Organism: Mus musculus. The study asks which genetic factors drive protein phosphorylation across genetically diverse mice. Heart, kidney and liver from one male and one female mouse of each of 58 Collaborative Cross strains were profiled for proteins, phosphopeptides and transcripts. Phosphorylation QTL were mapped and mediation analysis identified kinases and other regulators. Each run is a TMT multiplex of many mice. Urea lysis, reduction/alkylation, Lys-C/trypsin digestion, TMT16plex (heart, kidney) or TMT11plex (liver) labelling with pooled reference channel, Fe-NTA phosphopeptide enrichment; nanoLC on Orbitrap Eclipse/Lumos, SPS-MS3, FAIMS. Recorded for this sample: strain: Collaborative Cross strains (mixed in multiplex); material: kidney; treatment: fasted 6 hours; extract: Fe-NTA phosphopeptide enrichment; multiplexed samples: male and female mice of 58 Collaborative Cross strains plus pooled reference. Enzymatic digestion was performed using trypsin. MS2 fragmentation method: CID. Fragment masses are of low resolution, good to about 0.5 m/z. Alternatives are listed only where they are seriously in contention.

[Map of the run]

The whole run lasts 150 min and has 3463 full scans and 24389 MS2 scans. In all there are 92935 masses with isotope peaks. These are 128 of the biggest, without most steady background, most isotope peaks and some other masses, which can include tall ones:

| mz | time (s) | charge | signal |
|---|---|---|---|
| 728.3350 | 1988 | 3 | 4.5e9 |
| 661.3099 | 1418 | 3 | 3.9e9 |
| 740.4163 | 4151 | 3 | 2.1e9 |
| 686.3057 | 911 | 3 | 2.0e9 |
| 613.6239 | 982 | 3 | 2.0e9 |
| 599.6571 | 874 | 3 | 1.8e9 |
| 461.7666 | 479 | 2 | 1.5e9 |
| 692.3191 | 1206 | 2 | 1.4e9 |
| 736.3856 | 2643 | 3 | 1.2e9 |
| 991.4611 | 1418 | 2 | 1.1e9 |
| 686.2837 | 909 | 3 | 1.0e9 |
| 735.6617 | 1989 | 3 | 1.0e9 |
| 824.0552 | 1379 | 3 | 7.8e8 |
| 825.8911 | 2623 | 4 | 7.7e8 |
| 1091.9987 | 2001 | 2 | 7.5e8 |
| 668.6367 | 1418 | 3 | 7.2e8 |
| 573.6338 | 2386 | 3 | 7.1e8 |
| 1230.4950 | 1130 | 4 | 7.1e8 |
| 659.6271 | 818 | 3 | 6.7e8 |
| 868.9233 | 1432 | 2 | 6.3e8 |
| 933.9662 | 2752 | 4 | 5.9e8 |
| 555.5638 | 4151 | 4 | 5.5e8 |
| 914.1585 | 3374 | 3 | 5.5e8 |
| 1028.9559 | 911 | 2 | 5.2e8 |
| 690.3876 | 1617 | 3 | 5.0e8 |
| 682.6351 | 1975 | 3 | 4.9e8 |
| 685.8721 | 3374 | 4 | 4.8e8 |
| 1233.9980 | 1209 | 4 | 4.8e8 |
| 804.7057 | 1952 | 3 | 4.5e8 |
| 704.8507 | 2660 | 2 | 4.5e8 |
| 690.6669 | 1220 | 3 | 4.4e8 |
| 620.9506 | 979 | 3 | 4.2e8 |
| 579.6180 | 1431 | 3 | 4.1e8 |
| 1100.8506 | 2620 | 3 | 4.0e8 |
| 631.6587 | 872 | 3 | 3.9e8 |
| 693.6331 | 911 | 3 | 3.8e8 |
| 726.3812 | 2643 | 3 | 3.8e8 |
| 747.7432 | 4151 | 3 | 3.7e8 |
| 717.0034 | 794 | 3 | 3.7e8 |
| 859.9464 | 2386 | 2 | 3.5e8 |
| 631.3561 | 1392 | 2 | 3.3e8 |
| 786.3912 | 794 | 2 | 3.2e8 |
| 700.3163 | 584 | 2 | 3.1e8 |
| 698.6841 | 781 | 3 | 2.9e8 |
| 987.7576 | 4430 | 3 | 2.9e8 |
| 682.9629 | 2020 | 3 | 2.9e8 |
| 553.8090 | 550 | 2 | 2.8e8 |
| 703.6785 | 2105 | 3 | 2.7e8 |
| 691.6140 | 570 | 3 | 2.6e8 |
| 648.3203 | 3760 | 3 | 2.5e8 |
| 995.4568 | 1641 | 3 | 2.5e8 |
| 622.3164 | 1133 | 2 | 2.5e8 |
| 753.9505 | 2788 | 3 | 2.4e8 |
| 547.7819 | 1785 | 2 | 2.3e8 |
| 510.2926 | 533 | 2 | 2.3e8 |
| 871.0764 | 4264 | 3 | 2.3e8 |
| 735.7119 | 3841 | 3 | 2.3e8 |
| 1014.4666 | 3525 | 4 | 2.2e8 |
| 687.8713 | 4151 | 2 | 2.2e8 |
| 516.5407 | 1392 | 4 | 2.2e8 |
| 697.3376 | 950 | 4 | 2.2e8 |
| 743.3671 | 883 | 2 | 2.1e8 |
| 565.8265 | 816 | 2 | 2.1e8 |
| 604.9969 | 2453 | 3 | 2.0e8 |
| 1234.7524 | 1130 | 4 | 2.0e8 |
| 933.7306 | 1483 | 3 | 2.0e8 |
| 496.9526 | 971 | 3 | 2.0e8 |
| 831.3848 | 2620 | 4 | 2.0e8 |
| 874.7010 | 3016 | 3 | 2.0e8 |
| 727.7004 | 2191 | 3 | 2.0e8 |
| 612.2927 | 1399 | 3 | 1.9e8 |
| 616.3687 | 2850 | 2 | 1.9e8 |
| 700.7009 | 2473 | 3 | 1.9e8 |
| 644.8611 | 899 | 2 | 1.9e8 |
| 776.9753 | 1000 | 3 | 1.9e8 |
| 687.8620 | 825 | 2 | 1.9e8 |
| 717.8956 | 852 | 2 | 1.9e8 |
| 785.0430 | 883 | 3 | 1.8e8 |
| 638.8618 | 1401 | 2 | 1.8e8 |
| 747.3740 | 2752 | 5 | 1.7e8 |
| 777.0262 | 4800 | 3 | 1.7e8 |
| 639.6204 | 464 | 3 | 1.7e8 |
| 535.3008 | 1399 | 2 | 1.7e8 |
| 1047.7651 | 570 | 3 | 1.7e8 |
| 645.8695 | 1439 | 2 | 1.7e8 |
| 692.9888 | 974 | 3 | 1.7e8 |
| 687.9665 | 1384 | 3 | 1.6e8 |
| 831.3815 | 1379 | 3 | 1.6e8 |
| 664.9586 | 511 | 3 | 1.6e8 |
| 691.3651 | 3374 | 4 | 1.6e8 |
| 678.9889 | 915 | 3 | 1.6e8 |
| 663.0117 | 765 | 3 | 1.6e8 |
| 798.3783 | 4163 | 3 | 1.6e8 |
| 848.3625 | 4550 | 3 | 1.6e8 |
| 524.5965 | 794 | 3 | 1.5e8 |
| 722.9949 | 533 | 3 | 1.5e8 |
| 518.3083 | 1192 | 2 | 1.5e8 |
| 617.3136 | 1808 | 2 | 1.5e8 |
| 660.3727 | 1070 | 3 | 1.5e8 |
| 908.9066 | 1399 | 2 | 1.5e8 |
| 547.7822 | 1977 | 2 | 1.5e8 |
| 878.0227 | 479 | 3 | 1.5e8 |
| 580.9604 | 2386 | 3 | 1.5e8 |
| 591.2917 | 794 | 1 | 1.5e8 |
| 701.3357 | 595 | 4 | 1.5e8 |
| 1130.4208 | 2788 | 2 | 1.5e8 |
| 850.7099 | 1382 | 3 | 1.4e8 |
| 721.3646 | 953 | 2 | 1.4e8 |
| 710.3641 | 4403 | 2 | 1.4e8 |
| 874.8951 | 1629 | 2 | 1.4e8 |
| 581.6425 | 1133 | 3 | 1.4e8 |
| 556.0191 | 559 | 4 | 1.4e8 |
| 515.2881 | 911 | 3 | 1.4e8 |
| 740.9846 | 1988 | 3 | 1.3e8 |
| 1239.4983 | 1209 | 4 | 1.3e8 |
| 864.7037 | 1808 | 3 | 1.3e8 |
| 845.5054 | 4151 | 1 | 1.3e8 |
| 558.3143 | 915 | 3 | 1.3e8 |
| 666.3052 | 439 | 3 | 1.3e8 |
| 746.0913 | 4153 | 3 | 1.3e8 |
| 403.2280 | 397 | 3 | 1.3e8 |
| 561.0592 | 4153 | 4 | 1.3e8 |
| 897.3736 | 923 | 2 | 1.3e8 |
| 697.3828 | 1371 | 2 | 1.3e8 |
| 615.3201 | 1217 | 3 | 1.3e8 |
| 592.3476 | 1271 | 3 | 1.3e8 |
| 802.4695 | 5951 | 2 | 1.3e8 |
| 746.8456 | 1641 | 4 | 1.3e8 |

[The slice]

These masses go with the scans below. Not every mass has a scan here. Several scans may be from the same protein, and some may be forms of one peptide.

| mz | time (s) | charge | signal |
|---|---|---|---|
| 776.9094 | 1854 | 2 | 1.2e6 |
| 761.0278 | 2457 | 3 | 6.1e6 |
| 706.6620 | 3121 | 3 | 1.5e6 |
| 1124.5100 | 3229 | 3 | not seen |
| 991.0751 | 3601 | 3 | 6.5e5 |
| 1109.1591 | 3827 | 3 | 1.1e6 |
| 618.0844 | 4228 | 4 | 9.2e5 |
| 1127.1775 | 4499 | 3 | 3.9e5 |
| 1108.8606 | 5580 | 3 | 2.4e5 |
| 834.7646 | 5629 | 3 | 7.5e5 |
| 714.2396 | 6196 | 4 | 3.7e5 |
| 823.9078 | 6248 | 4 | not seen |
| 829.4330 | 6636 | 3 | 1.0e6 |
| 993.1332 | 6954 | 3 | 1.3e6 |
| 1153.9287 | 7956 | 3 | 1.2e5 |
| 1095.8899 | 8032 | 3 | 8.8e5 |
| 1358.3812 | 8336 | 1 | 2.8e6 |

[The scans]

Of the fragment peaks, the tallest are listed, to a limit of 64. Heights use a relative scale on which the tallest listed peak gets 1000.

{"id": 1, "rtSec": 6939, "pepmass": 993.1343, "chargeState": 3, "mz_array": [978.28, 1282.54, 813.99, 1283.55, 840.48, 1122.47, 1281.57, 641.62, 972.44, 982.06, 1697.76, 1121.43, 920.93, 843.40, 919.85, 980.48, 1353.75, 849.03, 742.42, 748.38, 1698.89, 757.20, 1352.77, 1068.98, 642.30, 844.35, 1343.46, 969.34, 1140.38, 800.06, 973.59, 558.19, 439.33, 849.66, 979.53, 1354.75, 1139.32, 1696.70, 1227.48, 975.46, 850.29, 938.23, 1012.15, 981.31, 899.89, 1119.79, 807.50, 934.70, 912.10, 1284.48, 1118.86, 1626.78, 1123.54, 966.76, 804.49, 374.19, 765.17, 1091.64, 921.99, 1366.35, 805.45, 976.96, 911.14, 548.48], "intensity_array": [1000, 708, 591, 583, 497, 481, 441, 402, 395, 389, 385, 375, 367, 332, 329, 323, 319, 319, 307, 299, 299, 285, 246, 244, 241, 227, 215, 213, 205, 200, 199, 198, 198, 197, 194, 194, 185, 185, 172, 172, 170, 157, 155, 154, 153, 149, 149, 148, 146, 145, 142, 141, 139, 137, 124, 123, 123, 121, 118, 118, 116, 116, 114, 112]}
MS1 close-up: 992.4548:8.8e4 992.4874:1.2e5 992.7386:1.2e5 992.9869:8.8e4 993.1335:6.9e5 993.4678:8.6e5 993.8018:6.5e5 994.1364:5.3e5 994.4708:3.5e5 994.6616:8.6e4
Candidate: [TMTpro]-TS[Phospho]TFC[Carbamidomethyl]GTPEFLAPEVLTDTSYTR
Match probability: 0.50
Other contenders: [TMTpro]-TST[Phospho]FC[Carbamidomethyl]GTPEFLAPEVLTDTSYTR (confidence 0.25); [TMTpro]-T[Phospho]STFC[Carbamidomethyl]GTPEFLAPEVLTDTSYTR (confidence 0.10)
The peaks do not settle the modification site.
From: Serine/threonine-protein kinase N1 (Pkn1, P70268)
Ions assigned (first sequence): [(439.33, "y3"), (641.62, "y11++"), (742.42, "y6"), (800.06, "b12-H3PO4++"), (804.49, "b11-H2O++ or b4-NH3"), (843.40, "y7"), (844.35, "y7 iso1"), (849.03, "b12++"), (911.14, "y16-H2O++"), (919.85, "y16++"), (1118.86, "b17++"), (1121.43, "b7-H2O"), (1139.32, "b7"), (1281.57, "y11"), (1352.77, "y12"), (1696.70, "b12")]

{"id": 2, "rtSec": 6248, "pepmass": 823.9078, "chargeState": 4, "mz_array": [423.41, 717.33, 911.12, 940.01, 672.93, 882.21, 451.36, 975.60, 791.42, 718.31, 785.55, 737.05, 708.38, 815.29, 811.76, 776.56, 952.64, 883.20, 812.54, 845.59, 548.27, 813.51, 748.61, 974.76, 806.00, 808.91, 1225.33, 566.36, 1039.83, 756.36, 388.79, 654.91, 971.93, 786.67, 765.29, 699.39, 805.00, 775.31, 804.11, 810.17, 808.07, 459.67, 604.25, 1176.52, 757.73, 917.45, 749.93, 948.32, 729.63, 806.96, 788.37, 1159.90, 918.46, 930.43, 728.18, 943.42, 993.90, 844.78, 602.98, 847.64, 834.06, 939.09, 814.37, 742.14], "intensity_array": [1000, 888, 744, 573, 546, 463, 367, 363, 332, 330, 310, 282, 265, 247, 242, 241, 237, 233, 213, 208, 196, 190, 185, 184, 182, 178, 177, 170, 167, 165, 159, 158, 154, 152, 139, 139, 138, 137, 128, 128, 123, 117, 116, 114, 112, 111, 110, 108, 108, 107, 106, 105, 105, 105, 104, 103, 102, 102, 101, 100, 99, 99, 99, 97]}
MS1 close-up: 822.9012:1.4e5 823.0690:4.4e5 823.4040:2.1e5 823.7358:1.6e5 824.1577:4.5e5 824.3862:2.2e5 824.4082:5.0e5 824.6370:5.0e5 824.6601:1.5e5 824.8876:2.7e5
Candidate: [TMTpro]-EGLLPASDQEAGGPSDIFSSSS[Phospho]PLDK[TMTpro]
Match probability: 0.90
From: WASH complex subunit 2 (Washc2, Q6PGL7)
Ions assigned: [(423.41, "y5-H3PO4++"), (451.36, "y1"), (566.36, "y2"), (602.98, "y8++"), (604.25, "b3"), (672.93, "b10++"), (717.33, "b4"), (718.31, "b4 iso1"), (776.56, "y4"), (845.59, "y5-H3PO4"), (882.21, "y13++"), (911.12, "y14++"), (943.42, "y5"), (1039.83, "y17++")]

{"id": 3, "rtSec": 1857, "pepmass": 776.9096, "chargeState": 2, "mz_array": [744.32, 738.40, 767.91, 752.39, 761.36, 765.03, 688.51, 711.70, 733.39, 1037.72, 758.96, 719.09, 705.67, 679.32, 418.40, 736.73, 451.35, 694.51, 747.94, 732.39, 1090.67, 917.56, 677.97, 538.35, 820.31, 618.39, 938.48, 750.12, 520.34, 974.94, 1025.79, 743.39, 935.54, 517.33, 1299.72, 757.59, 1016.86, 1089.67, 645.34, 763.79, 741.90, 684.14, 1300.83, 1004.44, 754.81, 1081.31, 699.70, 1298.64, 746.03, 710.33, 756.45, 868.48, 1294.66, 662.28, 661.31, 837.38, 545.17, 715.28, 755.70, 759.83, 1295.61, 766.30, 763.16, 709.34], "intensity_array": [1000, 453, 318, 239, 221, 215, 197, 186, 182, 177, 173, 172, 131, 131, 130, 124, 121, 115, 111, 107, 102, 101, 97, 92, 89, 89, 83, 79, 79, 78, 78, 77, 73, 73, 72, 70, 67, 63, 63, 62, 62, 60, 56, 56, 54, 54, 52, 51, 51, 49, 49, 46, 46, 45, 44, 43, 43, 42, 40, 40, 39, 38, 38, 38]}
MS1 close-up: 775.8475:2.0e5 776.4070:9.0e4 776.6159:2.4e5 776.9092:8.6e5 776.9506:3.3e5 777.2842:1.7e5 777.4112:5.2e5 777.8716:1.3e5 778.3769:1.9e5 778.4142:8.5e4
Candidate: [TMTpro]-IVTDS[Phospho]DSK[TMTpro]
Match probability: 0.99
From: STE20-like serine/threonine-protein kinase (Slk, O54988)
Ions assigned: [(418.40, "b1"), (451.35, "y1"), (517.33, "b2"), (520.34, "y2-H2O"), (538.35, "y2"), (618.39, "b3"), (733.39, "b4"), (767.91, "prec-H2O++"), (820.31, "y4"), (837.38, "y5-H3PO4"), (917.56, "b6-H3PO4"), (935.54, "y5"), (938.48, "y6-H3PO4"), (1004.44, "b7-H3PO4")]

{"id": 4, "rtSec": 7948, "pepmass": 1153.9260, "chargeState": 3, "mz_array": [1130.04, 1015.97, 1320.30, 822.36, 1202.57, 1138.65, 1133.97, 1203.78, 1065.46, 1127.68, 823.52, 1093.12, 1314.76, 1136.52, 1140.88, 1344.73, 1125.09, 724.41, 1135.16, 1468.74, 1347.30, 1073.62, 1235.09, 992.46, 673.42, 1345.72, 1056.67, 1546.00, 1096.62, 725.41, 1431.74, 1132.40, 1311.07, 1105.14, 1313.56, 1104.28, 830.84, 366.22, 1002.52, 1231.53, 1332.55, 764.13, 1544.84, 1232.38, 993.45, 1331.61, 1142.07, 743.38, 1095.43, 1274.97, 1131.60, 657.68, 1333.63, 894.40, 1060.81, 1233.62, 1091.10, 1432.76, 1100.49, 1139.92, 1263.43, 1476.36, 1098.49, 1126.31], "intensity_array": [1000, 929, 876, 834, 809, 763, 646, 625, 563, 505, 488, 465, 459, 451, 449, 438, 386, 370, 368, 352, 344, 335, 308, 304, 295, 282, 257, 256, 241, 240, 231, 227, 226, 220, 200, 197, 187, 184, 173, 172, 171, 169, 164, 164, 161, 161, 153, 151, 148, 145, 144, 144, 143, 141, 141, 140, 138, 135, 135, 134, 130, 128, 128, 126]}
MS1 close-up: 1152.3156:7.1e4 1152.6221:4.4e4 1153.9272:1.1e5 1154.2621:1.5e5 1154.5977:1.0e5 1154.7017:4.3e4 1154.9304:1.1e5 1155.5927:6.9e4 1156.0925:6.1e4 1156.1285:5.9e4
Candidate: [TMTpro]-GPGQVSTAASALSLDLQEVEPLGLPQAS[Phospho]PSR
Match probability: 0.80
Other contenders: [TMTpro]-GPGQVSTAASALSLDLQEVEPLGLPQASPS[Phospho]R (confidence 0.15)
The peaks do not settle the modification site.
From: Enhancer of mRNA-decapping protein 4 (Edc4, Q3UJB9)
Ions assigned (first sequence): [(724.41, "y7-H3PO4"), (743.38, "b5"), (822.36, "y7"), (823.52, "y7 iso1"), (830.84, "b15++"), (894.40, "y9-H3PO4"), (992.46, "y9"), (993.45, "y9 iso1"), (1002.52, "b8"), (1015.97, "b18++"), (1065.46, "b19++"), (1073.62, "b9"), (1130.04, "b20++"), (1202.57, "y11"), (1231.53, "b11"), (1232.38, "b11 iso1"), (1235.09, "b22++"), (1263.43, "b23++"), (1313.56, "y12-H2O"), (1331.61, "y12"), (1344.73, "b12"), (1345.72, "b12 iso1"), (1431.74, "b13"), (1432.76, "b13 iso1"), (1544.84, "b14")]

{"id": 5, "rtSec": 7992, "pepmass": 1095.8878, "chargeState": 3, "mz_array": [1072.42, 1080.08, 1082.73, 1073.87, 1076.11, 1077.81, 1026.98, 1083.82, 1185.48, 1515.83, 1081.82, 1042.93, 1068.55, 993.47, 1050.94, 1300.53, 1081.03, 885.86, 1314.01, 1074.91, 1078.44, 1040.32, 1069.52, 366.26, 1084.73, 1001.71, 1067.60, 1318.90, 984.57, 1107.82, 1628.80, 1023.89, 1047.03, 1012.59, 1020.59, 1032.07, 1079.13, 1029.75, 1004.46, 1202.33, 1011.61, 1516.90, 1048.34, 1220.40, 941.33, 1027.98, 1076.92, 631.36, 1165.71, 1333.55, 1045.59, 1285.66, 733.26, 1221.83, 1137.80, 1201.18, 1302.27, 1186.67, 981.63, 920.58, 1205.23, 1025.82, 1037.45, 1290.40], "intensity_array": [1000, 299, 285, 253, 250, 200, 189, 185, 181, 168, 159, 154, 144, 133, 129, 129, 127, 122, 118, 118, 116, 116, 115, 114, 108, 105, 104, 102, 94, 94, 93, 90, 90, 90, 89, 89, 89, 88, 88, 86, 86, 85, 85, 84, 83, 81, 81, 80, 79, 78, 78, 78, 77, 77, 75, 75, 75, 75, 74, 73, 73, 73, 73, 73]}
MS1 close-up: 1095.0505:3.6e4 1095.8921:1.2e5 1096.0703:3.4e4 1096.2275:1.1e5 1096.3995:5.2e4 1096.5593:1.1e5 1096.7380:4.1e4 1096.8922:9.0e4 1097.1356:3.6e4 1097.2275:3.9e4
Candidate: [TMTpro]-TRS[Phospho]PDVISSASTALSQDIPEIASEALSR
Match probability: 0.35
Other contenders: [TMTpro]-TRSPDVISSAS[Phospho]TALSQDIPEIASEALSR (confidence 0.20); [TMTpro]-TRSPDVISSAST[Phospho]ALSQDIPEIASEALSR (confidence 0.15); [TMTpro]-TRSPDVISS[Phospho]ASTALSQDIPEIASEALSR (confidence 0.10)
The peaks do not settle the modification site.
From: Enhancer of mRNA-decapping protein 4 (Edc4, Q3UJB9), if the peptide is right
Ions assigned (first sequence): [(631.36, "b3-H3PO4"), (733.26, "y7"), (885.86, "b14++"), (920.58, "b15-H2O++"), (941.33, "b5"), (984.57, "b16-H2O++"), (993.47, "b16++"), (1023.89, "y20++"), (1040.32, "b6"), (1050.94, "b17++"), (1072.42, "y10"), (1107.82, "b18++"), (1185.48, "y11"), (1186.67, "y11 iso1"), (1220.40, "b20++"), (1300.53, "y12"), (1628.80, "y15")]

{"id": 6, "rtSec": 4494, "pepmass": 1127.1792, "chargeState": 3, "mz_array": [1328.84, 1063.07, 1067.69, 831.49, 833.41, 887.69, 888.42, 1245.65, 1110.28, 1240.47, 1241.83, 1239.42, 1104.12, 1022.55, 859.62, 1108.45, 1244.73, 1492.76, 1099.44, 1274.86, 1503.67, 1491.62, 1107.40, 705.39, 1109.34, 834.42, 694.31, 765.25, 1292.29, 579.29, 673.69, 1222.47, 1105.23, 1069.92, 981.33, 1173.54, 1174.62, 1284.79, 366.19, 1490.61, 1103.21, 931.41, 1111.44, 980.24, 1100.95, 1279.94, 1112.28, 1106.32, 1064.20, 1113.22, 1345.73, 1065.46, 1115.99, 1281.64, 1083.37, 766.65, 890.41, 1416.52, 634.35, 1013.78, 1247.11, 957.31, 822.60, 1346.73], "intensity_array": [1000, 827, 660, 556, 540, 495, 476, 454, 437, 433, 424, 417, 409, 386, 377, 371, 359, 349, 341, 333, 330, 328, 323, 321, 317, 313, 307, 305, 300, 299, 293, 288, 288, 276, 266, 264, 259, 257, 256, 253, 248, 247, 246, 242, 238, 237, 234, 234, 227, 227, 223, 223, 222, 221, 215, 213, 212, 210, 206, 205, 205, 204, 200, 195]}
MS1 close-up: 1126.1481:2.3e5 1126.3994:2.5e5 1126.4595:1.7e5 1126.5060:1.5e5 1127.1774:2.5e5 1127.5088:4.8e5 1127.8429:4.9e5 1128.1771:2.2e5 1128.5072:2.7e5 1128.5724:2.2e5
Candidate: [TMTpro]-ESLAQGPDAATADELSS[Phospho]LGSDSEANGFAER
Match probability: 0.45
Other contenders: [TMTpro]-ESLAQGPDAATADELS[Phospho]SLGSDSEANGFAER (confidence 0.40)
The peaks do not settle the modification site.
From: TBC1 domain family member 10A (Tbc1d10a, P58802)
Ions assigned (first sequence): [(579.29, "y5"), (634.35, "b3"), (705.39, "b4"), (833.41, "b5"), (834.42, "b5 iso1"), (887.69, "b15++"), (890.41, "b6"), (931.41, "b16++"), (980.24, "y9"), (1099.44, "b19++"), (1104.12, "y21++"), (1173.54, "b9"), (1222.47, "y12-NH3"), (1239.42, "y12"), (1245.65, "y24++"), (1345.73, "b11"), (1346.73, "b11 iso1"), (1416.52, "b12")]

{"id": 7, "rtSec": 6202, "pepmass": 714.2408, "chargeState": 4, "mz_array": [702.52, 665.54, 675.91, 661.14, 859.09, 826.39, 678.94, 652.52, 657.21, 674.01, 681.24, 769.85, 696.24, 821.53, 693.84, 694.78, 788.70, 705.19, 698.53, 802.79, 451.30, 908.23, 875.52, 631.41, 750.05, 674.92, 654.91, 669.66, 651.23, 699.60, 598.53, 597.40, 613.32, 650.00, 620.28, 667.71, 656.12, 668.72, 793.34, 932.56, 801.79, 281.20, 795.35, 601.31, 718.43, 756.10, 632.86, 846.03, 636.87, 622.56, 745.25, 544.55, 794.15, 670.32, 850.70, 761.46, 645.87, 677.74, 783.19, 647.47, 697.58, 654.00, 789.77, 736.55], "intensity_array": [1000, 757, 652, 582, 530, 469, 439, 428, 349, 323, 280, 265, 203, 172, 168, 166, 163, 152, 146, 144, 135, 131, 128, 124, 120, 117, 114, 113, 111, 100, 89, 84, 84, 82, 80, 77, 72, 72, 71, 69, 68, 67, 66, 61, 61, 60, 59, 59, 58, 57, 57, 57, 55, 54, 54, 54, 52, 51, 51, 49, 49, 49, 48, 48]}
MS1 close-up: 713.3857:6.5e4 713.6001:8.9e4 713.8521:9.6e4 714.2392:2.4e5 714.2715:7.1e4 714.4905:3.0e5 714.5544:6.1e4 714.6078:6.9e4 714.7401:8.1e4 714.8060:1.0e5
Candidate: unknown

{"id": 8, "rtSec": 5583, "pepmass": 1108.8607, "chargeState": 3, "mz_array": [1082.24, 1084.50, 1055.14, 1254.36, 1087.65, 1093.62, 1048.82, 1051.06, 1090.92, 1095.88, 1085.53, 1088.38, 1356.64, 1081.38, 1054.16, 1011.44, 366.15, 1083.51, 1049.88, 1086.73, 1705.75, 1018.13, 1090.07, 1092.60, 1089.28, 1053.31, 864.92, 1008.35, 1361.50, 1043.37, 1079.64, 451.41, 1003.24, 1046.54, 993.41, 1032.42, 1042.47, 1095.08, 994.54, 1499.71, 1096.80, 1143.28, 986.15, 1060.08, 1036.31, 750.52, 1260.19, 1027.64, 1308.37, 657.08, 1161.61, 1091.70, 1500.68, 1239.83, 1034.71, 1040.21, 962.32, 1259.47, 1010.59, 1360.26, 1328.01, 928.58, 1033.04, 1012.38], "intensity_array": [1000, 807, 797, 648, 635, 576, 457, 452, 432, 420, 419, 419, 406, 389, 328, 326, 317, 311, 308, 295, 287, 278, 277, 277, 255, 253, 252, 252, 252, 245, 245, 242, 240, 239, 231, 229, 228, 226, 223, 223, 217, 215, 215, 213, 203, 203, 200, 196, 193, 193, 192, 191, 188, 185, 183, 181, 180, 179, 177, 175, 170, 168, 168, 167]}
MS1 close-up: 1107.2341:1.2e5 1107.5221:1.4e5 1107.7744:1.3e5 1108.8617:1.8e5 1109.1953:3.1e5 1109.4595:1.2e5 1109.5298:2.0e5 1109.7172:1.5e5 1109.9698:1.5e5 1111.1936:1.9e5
Candidate: [TMTpro]-RDSFIGTPYWM[Oxidation]APEVVM[Oxidation]C[Carbamidomethyl]ETS[Phospho]K[TMTpro]
Match probability: 0.70
Other contenders: [TMTpro]-RDSFIGTPYWM[Oxidation]APEVVM[Oxidation]C[Carbamidomethyl]ET[Phospho]SK[TMTpro] (confidence 0.20)
The peaks do not settle the modification site.
From: STE20-like serine/threonine-protein kinase (Slk, O54988)
Ions assigned (first sequence): [(451.41, "y1"), (750.52, "y4-H3PO4"), (1008.35, "y5"), (1036.31, "b15++"), (1081.38, "b7"), (1161.61, "b8-NH3"), (1254.36, "y7"), (1499.71, "a10")]

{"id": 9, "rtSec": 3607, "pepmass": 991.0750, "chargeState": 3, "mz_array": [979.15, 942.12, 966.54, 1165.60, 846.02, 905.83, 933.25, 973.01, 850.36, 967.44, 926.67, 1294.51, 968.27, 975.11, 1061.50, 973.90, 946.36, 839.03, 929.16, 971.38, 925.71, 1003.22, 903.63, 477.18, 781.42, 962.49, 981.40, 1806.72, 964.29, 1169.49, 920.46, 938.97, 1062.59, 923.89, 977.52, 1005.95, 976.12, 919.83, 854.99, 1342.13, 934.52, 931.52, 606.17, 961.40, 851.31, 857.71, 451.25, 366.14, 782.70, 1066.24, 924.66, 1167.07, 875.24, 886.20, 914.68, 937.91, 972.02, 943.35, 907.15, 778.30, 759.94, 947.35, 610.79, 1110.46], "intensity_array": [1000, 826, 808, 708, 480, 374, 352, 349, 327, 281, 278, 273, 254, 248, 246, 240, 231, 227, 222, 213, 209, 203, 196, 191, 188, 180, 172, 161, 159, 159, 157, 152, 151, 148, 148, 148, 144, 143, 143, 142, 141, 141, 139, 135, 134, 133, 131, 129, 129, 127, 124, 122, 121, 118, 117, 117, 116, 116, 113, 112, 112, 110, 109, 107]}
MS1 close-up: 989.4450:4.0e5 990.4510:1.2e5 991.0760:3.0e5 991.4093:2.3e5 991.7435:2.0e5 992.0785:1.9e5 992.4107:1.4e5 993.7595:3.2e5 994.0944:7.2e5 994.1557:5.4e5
Candidate: [TMTpro]-STSGNDDSTS[Phospho]LDLEWEDEEGMNR
Match probability: 0.55
Other contenders: [TMTpro]-STSGNDDS[Phospho]TSLDLEWEDEEGMNR (confidence 0.15); [TMTpro]-STSGNDDST[Phospho]SLDLEWEDEEGMNR (confidence 0.10); [TMTpro]-STS[Phospho]GNDDSTSLDLEWEDEEGMNR (confidence 0.05)
The peaks do not settle the modification site.
From: AP1AR (Ap1ar, E9PYF7)
Ions assigned (first sequence): [(477.18, "y4"), (606.17, "y5"), (782.70, "b12++"), (850.36, "y7"), (851.31, "y7 iso1"), (854.99, "b14-H3PO4++"), (961.40, "y8-H2O"), (979.15, "y8"), (981.40, "b7"), (1061.50, "b16++"), (1165.60, "y9"), (1169.49, "b9"), (1294.51, "y10"), (1342.13, "b21++"), (1806.72, "b14")]

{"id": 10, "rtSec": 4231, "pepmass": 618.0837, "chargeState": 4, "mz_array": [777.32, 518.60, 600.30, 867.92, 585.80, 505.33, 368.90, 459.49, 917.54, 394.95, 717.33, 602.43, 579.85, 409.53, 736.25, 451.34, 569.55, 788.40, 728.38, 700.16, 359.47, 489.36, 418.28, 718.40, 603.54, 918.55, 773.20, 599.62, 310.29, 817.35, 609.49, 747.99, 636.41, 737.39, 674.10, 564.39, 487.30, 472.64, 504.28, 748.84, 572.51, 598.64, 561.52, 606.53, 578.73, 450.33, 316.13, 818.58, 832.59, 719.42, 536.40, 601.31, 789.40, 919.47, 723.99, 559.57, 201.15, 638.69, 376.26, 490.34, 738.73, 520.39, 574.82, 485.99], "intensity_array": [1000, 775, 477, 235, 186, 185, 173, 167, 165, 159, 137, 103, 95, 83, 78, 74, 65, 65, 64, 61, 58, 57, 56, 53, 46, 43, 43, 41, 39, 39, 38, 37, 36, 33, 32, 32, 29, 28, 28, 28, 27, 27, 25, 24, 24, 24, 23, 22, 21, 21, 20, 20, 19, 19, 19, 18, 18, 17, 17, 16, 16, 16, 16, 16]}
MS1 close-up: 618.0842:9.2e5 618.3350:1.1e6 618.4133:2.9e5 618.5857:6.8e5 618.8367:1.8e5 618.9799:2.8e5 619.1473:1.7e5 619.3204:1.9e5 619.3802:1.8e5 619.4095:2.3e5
Candidate: [TMTpro]-AILDAEPGPRPALQPS[Phospho]PSIR
Match probability: 0.80
Other contenders: [TMTpro]-AILDAEPGPRPALQPSPS[Phospho]IR (confidence 0.15)
The peaks do not settle the modification site.
From: TBC1 domain family member 10A (Tbc1d10a, P58802)
Ions assigned (first sequence): [(368.90, "y6++"), (394.95, "b5++"), (459.49, "b6++"), (518.60, "y14+++"), (602.43, "b3"), (603.54, "b3 iso1"), (717.33, "b4"), (718.40, "b4 iso1"), (736.25, "y6"), (737.39, "y6 iso1"), (777.32, "y14++"), (788.40, "b5"), (789.40, "b5 iso1"), (867.92, "b14++ or y16-H2O++"), (917.54, "b6"), (918.55, "b6 iso1")]

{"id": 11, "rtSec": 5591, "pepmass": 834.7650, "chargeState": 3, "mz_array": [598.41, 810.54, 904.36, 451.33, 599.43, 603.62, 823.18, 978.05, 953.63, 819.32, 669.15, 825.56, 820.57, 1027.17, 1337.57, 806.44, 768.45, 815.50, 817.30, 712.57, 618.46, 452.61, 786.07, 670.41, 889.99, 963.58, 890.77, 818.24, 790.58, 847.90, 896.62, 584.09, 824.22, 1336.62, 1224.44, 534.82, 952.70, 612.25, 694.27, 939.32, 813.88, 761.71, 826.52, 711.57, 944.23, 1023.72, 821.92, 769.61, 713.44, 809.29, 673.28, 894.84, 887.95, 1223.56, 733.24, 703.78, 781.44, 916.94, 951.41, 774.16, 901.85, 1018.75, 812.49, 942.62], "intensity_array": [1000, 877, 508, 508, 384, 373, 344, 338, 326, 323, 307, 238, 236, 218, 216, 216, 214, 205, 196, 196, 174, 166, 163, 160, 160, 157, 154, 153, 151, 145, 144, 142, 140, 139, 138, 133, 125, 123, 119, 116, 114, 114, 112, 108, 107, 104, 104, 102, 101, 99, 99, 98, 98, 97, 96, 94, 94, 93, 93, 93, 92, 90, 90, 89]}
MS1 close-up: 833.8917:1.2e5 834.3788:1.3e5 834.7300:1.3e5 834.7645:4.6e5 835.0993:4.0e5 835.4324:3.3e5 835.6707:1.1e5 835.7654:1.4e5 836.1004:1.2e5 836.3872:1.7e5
Candidate: [TMTpro]-M[Oxidation]LENQSSLLS[Phospho]GSSGIFK[TMTpro]
Match probability: 0.45
Other contenders: [TMTpro]-M[Oxidation]LENQSSLLSGS[Phospho]SGIFK[TMTpro] (confidence 0.30); [TMTpro]-M[Oxidation]LENQSSLLSGSS[Phospho]GIFK[TMTpro] (confidence 0.20)
The peaks do not settle the modification site.
From: Monocarboxylate transporter 10 (Slc16a10, Q3U9N9)
Ions assigned (first sequence): [(451.33, "y1"), (534.82, "y8-H3PO4++"), (584.09, "y8++"), (598.41, "y2"), (599.43, "y2 iso1"), (603.62, "b8-H2O++"), (612.25, "b8++"), (669.15, "b9++"), (694.27, "b3"), (711.57, "y3"), (768.45, "y4"), (769.61, "y4 iso1"), (815.50, "b12-H2O++"), (819.32, "b13-H3PO4++"), (847.90, "y13++ or b14-H3PO4++"), (942.62, "y6"), (1223.56, "b8"), (1336.62, "b9")]

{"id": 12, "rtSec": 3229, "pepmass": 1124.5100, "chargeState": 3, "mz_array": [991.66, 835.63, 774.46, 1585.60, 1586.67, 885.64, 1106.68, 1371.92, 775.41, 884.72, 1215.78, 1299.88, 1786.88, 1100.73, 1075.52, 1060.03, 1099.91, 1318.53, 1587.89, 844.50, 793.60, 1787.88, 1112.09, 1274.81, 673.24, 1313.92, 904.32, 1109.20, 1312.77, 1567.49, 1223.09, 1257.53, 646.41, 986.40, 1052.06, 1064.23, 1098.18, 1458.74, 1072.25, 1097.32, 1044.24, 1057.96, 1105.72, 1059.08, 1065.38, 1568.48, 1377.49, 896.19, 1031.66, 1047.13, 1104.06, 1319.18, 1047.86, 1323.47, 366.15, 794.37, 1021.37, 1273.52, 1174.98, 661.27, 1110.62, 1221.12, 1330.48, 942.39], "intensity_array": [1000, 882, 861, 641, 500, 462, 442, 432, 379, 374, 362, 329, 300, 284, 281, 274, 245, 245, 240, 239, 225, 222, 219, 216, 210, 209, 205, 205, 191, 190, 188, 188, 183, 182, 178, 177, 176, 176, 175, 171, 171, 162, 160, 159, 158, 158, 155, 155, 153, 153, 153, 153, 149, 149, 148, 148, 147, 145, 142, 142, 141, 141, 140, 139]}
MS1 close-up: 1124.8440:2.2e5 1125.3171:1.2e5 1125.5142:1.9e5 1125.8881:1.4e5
Candidate: [TMTpro]-LENLPDTQDQQTVDVNS[Phospho]VSEENENNR
Match probability: 0.60
Other contenders: [TMTpro]-LENLPDTQDQQTVDVNSVS[Phospho]EENENNR (confidence 0.35)
The peaks do not settle the modification site.
From: STE20-like serine/threonine-protein kinase (Slk, O54988)
Ions assigned (first sequence): [(646.41, "y5"), (661.27, "b3"), (774.46, "b4"), (793.60, "y13++"), (844.50, "y15-H3PO4++ or b12++"), (904.32, "y7"), (986.40, "b6"), (991.66, "y8"), (1021.37, "y17++"), (1057.96, "b16++"), (1215.78, "b8"), (1257.53, "y10"), (1273.52, "y11-H3PO4"), (1299.88, "y22++"), (1312.77, "b9-H2O"), (1371.92, "b22-H3PO4++"), (1458.74, "b10"), (1585.60, "y13"), (1586.67, "y13 iso1"), (1786.88, "b13"), (1787.88, "b13 iso1")]

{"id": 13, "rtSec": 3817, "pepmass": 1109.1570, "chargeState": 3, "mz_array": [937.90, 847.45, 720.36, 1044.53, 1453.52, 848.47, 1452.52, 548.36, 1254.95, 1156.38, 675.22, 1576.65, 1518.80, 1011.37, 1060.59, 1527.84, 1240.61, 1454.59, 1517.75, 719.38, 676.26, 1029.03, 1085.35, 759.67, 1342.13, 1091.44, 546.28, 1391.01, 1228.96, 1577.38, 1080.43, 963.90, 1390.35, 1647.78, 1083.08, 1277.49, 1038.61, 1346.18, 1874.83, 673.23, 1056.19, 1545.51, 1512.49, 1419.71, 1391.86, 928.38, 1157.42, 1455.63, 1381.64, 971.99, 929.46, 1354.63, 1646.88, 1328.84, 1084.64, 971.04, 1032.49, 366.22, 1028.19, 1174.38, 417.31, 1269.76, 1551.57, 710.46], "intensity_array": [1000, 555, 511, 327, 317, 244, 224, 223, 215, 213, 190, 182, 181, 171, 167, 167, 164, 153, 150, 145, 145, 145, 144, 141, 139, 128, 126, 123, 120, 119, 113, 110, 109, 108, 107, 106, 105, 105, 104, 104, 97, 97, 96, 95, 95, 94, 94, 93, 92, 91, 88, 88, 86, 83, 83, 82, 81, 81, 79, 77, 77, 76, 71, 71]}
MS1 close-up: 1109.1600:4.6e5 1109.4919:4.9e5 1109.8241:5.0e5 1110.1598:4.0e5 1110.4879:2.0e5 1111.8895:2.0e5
Candidate: [TMTpro]-ATLEQPETDEVEQVS[Phospho]ESNS[Phospho]IEELER
Match probability: 0.60
Other contenders: [TMTpro]-ATLEQPETDEVEQVS[Phospho]ES[Phospho]NSIEELER (confidence 0.30); [TMTpro]-ATLEQPETDEVEQVSES[Phospho]NS[Phospho]IEELER (confidence 0.05)
The peaks do not settle the modification site.
From: STE20-like serine/threonine-protein kinase (Slk, O54988)
Ions assigned (first sequence): [(417.31, "y3"), (546.28, "y4"), (675.22, "y5"), (719.38, "b4"), (847.45, "b5"), (848.47, "b5 iso1"), (937.90, "b14++"), (971.99, "b15-H3PO4++"), (1085.35, "b16++"), (1156.38, "y9"), (1157.42, "y9 iso1"), (1254.95, "y21-H3PO4++"), (1269.76, "b19++"), (1381.64, "b21-H2O++"), (1391.01, "b21++"), (1452.52, "y11"), (1453.52, "y12-H3PO4"), (1454.59, "y12-H3PO4 iso1"), (1517.75, "b11"), (1551.57, "y12"), (1576.65, "b24++"), (1646.88, "b12"), (1647.78, "b12 iso1")]

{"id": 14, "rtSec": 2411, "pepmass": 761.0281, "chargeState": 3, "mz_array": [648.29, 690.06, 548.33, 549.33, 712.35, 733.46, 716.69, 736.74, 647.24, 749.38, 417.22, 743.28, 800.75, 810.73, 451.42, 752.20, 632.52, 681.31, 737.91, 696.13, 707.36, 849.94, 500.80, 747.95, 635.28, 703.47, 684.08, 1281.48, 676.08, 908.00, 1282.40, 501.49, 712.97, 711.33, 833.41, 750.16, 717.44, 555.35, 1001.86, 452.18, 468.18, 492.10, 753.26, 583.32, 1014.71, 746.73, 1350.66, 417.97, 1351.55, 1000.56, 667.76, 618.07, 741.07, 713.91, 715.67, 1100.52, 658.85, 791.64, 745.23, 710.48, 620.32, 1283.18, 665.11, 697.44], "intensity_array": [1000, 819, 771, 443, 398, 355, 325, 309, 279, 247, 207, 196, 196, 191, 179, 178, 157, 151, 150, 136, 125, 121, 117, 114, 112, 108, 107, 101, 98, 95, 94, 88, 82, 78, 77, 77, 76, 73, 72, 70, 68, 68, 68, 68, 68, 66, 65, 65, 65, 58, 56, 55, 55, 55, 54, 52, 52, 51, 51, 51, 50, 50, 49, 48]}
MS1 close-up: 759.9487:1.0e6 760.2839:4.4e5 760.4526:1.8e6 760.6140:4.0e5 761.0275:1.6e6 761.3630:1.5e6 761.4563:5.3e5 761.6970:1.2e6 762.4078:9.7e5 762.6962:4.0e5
Candidate: [TMTpro]-YSPTS[Phospho]PTYS[Phospho]PTSPK[TMTpro]
Match probability: 0.90
From: DNA-directed RNA polymerase II subunit RPB1 (Polr2a, P08775)
Ions assigned: [(417.22, "y5++"), (451.42, "y1"), (468.18, "b1"), (500.80, "y6++"), (548.33, "y2"), (555.35, "b2"), (632.52, "y9-H3PO4++ or b8-H2O++"), (635.28, "y3"), (676.08, "b9-H3PO4++"), (681.31, "y9++"), (736.74, "y4"), (737.91, "y4 iso1"), (833.41, "y5"), (1000.56, "y6"), (1100.52, "b7-H2O"), (1281.48, "b8"), (1282.40, "b8 iso1"), (1350.66, "b9-H3PO4"), (1351.55, "b9-H3PO4 iso1")]

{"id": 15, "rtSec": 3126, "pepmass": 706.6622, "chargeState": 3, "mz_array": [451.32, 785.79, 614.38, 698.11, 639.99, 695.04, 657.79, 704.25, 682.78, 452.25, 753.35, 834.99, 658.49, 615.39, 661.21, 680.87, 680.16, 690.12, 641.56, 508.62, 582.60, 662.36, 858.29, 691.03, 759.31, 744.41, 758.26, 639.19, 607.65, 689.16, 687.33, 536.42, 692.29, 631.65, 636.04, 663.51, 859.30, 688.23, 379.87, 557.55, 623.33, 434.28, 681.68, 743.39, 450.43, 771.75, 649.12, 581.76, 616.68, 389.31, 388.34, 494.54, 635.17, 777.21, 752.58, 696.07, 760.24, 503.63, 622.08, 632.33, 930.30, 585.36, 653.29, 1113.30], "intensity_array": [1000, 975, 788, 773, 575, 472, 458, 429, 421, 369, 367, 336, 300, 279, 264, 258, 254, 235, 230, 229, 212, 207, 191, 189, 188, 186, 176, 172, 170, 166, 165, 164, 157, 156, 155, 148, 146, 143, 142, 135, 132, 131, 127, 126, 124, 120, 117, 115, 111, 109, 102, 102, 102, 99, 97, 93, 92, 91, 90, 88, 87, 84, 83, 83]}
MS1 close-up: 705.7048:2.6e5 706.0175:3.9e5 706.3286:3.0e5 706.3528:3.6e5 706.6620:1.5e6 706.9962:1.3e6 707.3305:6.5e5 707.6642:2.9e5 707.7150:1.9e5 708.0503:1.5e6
Candidate: [TMTpro]-ETGS[Phospho]PPC[Carbamidomethyl]FDEYK[TMTpro]
Match probability: 0.70
Other contenders: [TMTpro]-ET[Phospho]GSPPC[Carbamidomethyl]FDEYK[TMTpro] (confidence 0.30)
The peaks do not settle the modification site.
From: PR domain zinc finger protein 2 (Prdm2, A2A7B5)
Ions assigned (first sequence): [(434.28, "b1"), (451.32, "y1"), (452.25, "y1 iso1"), (557.55, "b7++"), (581.76, "b8-H3PO4++"), (614.38, "y2"), (615.39, "y2 iso1"), (704.25, "b10-H3PO4++"), (743.39, "y3"), (759.31, "b4"), (760.24, "b4 iso1"), (785.79, "b11-H3PO4++"), (858.29, "y4"), (1113.30, "b7")]

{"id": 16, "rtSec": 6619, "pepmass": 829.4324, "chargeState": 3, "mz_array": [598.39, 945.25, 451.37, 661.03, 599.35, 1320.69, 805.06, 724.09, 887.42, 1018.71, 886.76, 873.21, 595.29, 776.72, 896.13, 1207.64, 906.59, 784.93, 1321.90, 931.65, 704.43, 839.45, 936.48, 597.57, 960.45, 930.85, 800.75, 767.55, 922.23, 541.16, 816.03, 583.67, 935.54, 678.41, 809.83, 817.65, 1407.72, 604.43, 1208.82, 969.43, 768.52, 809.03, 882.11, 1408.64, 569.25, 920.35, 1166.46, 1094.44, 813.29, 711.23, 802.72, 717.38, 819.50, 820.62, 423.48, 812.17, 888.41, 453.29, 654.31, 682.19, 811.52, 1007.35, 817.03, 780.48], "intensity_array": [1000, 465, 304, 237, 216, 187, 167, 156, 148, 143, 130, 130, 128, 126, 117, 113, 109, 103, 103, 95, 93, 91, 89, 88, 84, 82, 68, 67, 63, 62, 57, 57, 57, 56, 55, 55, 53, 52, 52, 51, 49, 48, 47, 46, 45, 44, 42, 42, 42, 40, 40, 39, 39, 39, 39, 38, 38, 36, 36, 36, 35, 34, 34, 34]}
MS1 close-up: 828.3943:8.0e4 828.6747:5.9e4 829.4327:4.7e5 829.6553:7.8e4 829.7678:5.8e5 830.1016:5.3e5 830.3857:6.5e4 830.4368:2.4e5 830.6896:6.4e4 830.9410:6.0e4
Candidate: [TMTpro]-MLENQSSLLSGSS[Phospho]GIFK[TMTpro]
Match probability: 0.60
Other contenders: [TMTpro]-MLENQSSLLSGS[Phospho]SGIFK[TMTpro] (confidence 0.35)
The peaks do not settle the modification site.
From: Monocarboxylate transporter 10 (Slc16a10, Q3U9N9)
Ions assigned (first sequence): [(451.37, "y1"), (595.29, "b8-H2O++"), (598.39, "y2"), (599.35, "y2 iso1"), (604.43, "b8++"), (661.03, "b9++"), (678.41, "b3"), (704.43, "b10++"), (724.09, "b11-H2O++"), (776.72, "b12++"), (896.13, "b15-H3PO4++ or y14-H2O++"), (935.54, "y5"), (945.25, "b15++"), (960.45, "y15-H2O++"), (1018.71, "b16++"), (1094.44, "b7"), (1166.46, "y8"), (1207.64, "b8"), (1208.82, "b8 iso1"), (1320.69, "b9"), (1407.72, "b10"), (1408.64, "b10 iso1")]

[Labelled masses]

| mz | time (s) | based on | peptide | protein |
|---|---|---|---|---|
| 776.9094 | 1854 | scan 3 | [TMTpro]-IVTDS[Phospho]DSK[TMTpro] | Slk |
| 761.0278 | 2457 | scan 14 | [TMTpro]-YSPTS[Phospho]PTYS[Phospho]PTSPK[TMTpro] | Polr2a |
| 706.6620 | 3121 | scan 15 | [TMTpro]-ETGS[Phospho]PPC[Carbamidomethyl]FDEYK[TMTpro] (site uncertain) | Prdm2 |
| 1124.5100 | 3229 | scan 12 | [TMTpro]-LENLPDTQDQQTVDVNS[Phospho]VSEENENNR (site uncertain) | Slk |
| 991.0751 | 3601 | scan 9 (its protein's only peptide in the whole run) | [TMTpro]-STSGNDDSTS[Phospho]LDLEWEDEEGMNR (site uncertain) | Ap1ar (rests on one peptide) |
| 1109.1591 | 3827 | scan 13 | [TMTpro]-ATLEQPETDEVEQVS[Phospho]ESNS[Phospho]IEELER (site uncertain) | Slk |
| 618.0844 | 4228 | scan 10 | [TMTpro]-AILDAEPGPRPALQPS[Phospho]PSIR (site uncertain) | Tbc1d10a |
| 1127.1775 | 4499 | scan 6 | [TMTpro]-ESLAQGPDAATADELSS[Phospho]LGSDSEANGFAER (site uncertain) | Tbc1d10a |
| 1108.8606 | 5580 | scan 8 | [TMTpro]-RDSFIGTPYWM[Oxidation]APEVVM[Oxidation]C[Carbamidomethyl]ETS[Phospho]K[TMTpro] (site uncertain) | Slk |
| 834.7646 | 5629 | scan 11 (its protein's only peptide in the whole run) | [TMTpro]-M[Oxidation]LENQSSLLS[Phospho]GSSGIFK[TMTpro] (site uncertain) | Slc16a10 (rests on one peptide) |
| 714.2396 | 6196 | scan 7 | no label | - |
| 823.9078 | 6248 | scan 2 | [TMTpro]-EGLLPASDQEAGGPSDIFSSSS[Phospho]PLDK[TMTpro] | Washc2 |
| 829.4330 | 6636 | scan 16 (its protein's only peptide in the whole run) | [TMTpro]-MLENQSSLLSGSS[Phospho]GIFK[TMTpro] (site uncertain) | Slc16a10 (rests on one peptide) |
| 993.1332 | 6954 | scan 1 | [TMTpro]-TS[Phospho]TFC[Carbamidomethyl]GTPEFLAPEVLTDTSYTR (site uncertain) | Pkn1 |
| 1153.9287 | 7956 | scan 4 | [TMTpro]-GPGQVSTAASALSLDLQEVEPLGLPQAS[Phospho]PSR (site uncertain) | Edc4 |
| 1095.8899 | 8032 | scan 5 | [TMTpro]-TRS[Phospho]PDVISSASTALSQDIPEIASEALSR (only a guess) | Edc4, if the peptide is right |
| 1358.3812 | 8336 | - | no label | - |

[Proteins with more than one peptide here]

- Scans 3, 8, 12 and 13: 4 peptides of STE20-like serine/threonine-protein kinase (Slk, O54988). These scans cover residues 187-208, 428-453, 629-653 and 810-817 of its 1233 residues.
- Scans 6 and 10: 2 peptides of TBC1 domain family member 10A (Tbc1d10a, P58802). These scans cover residues 24-53 and 392-411 of its 500 residues.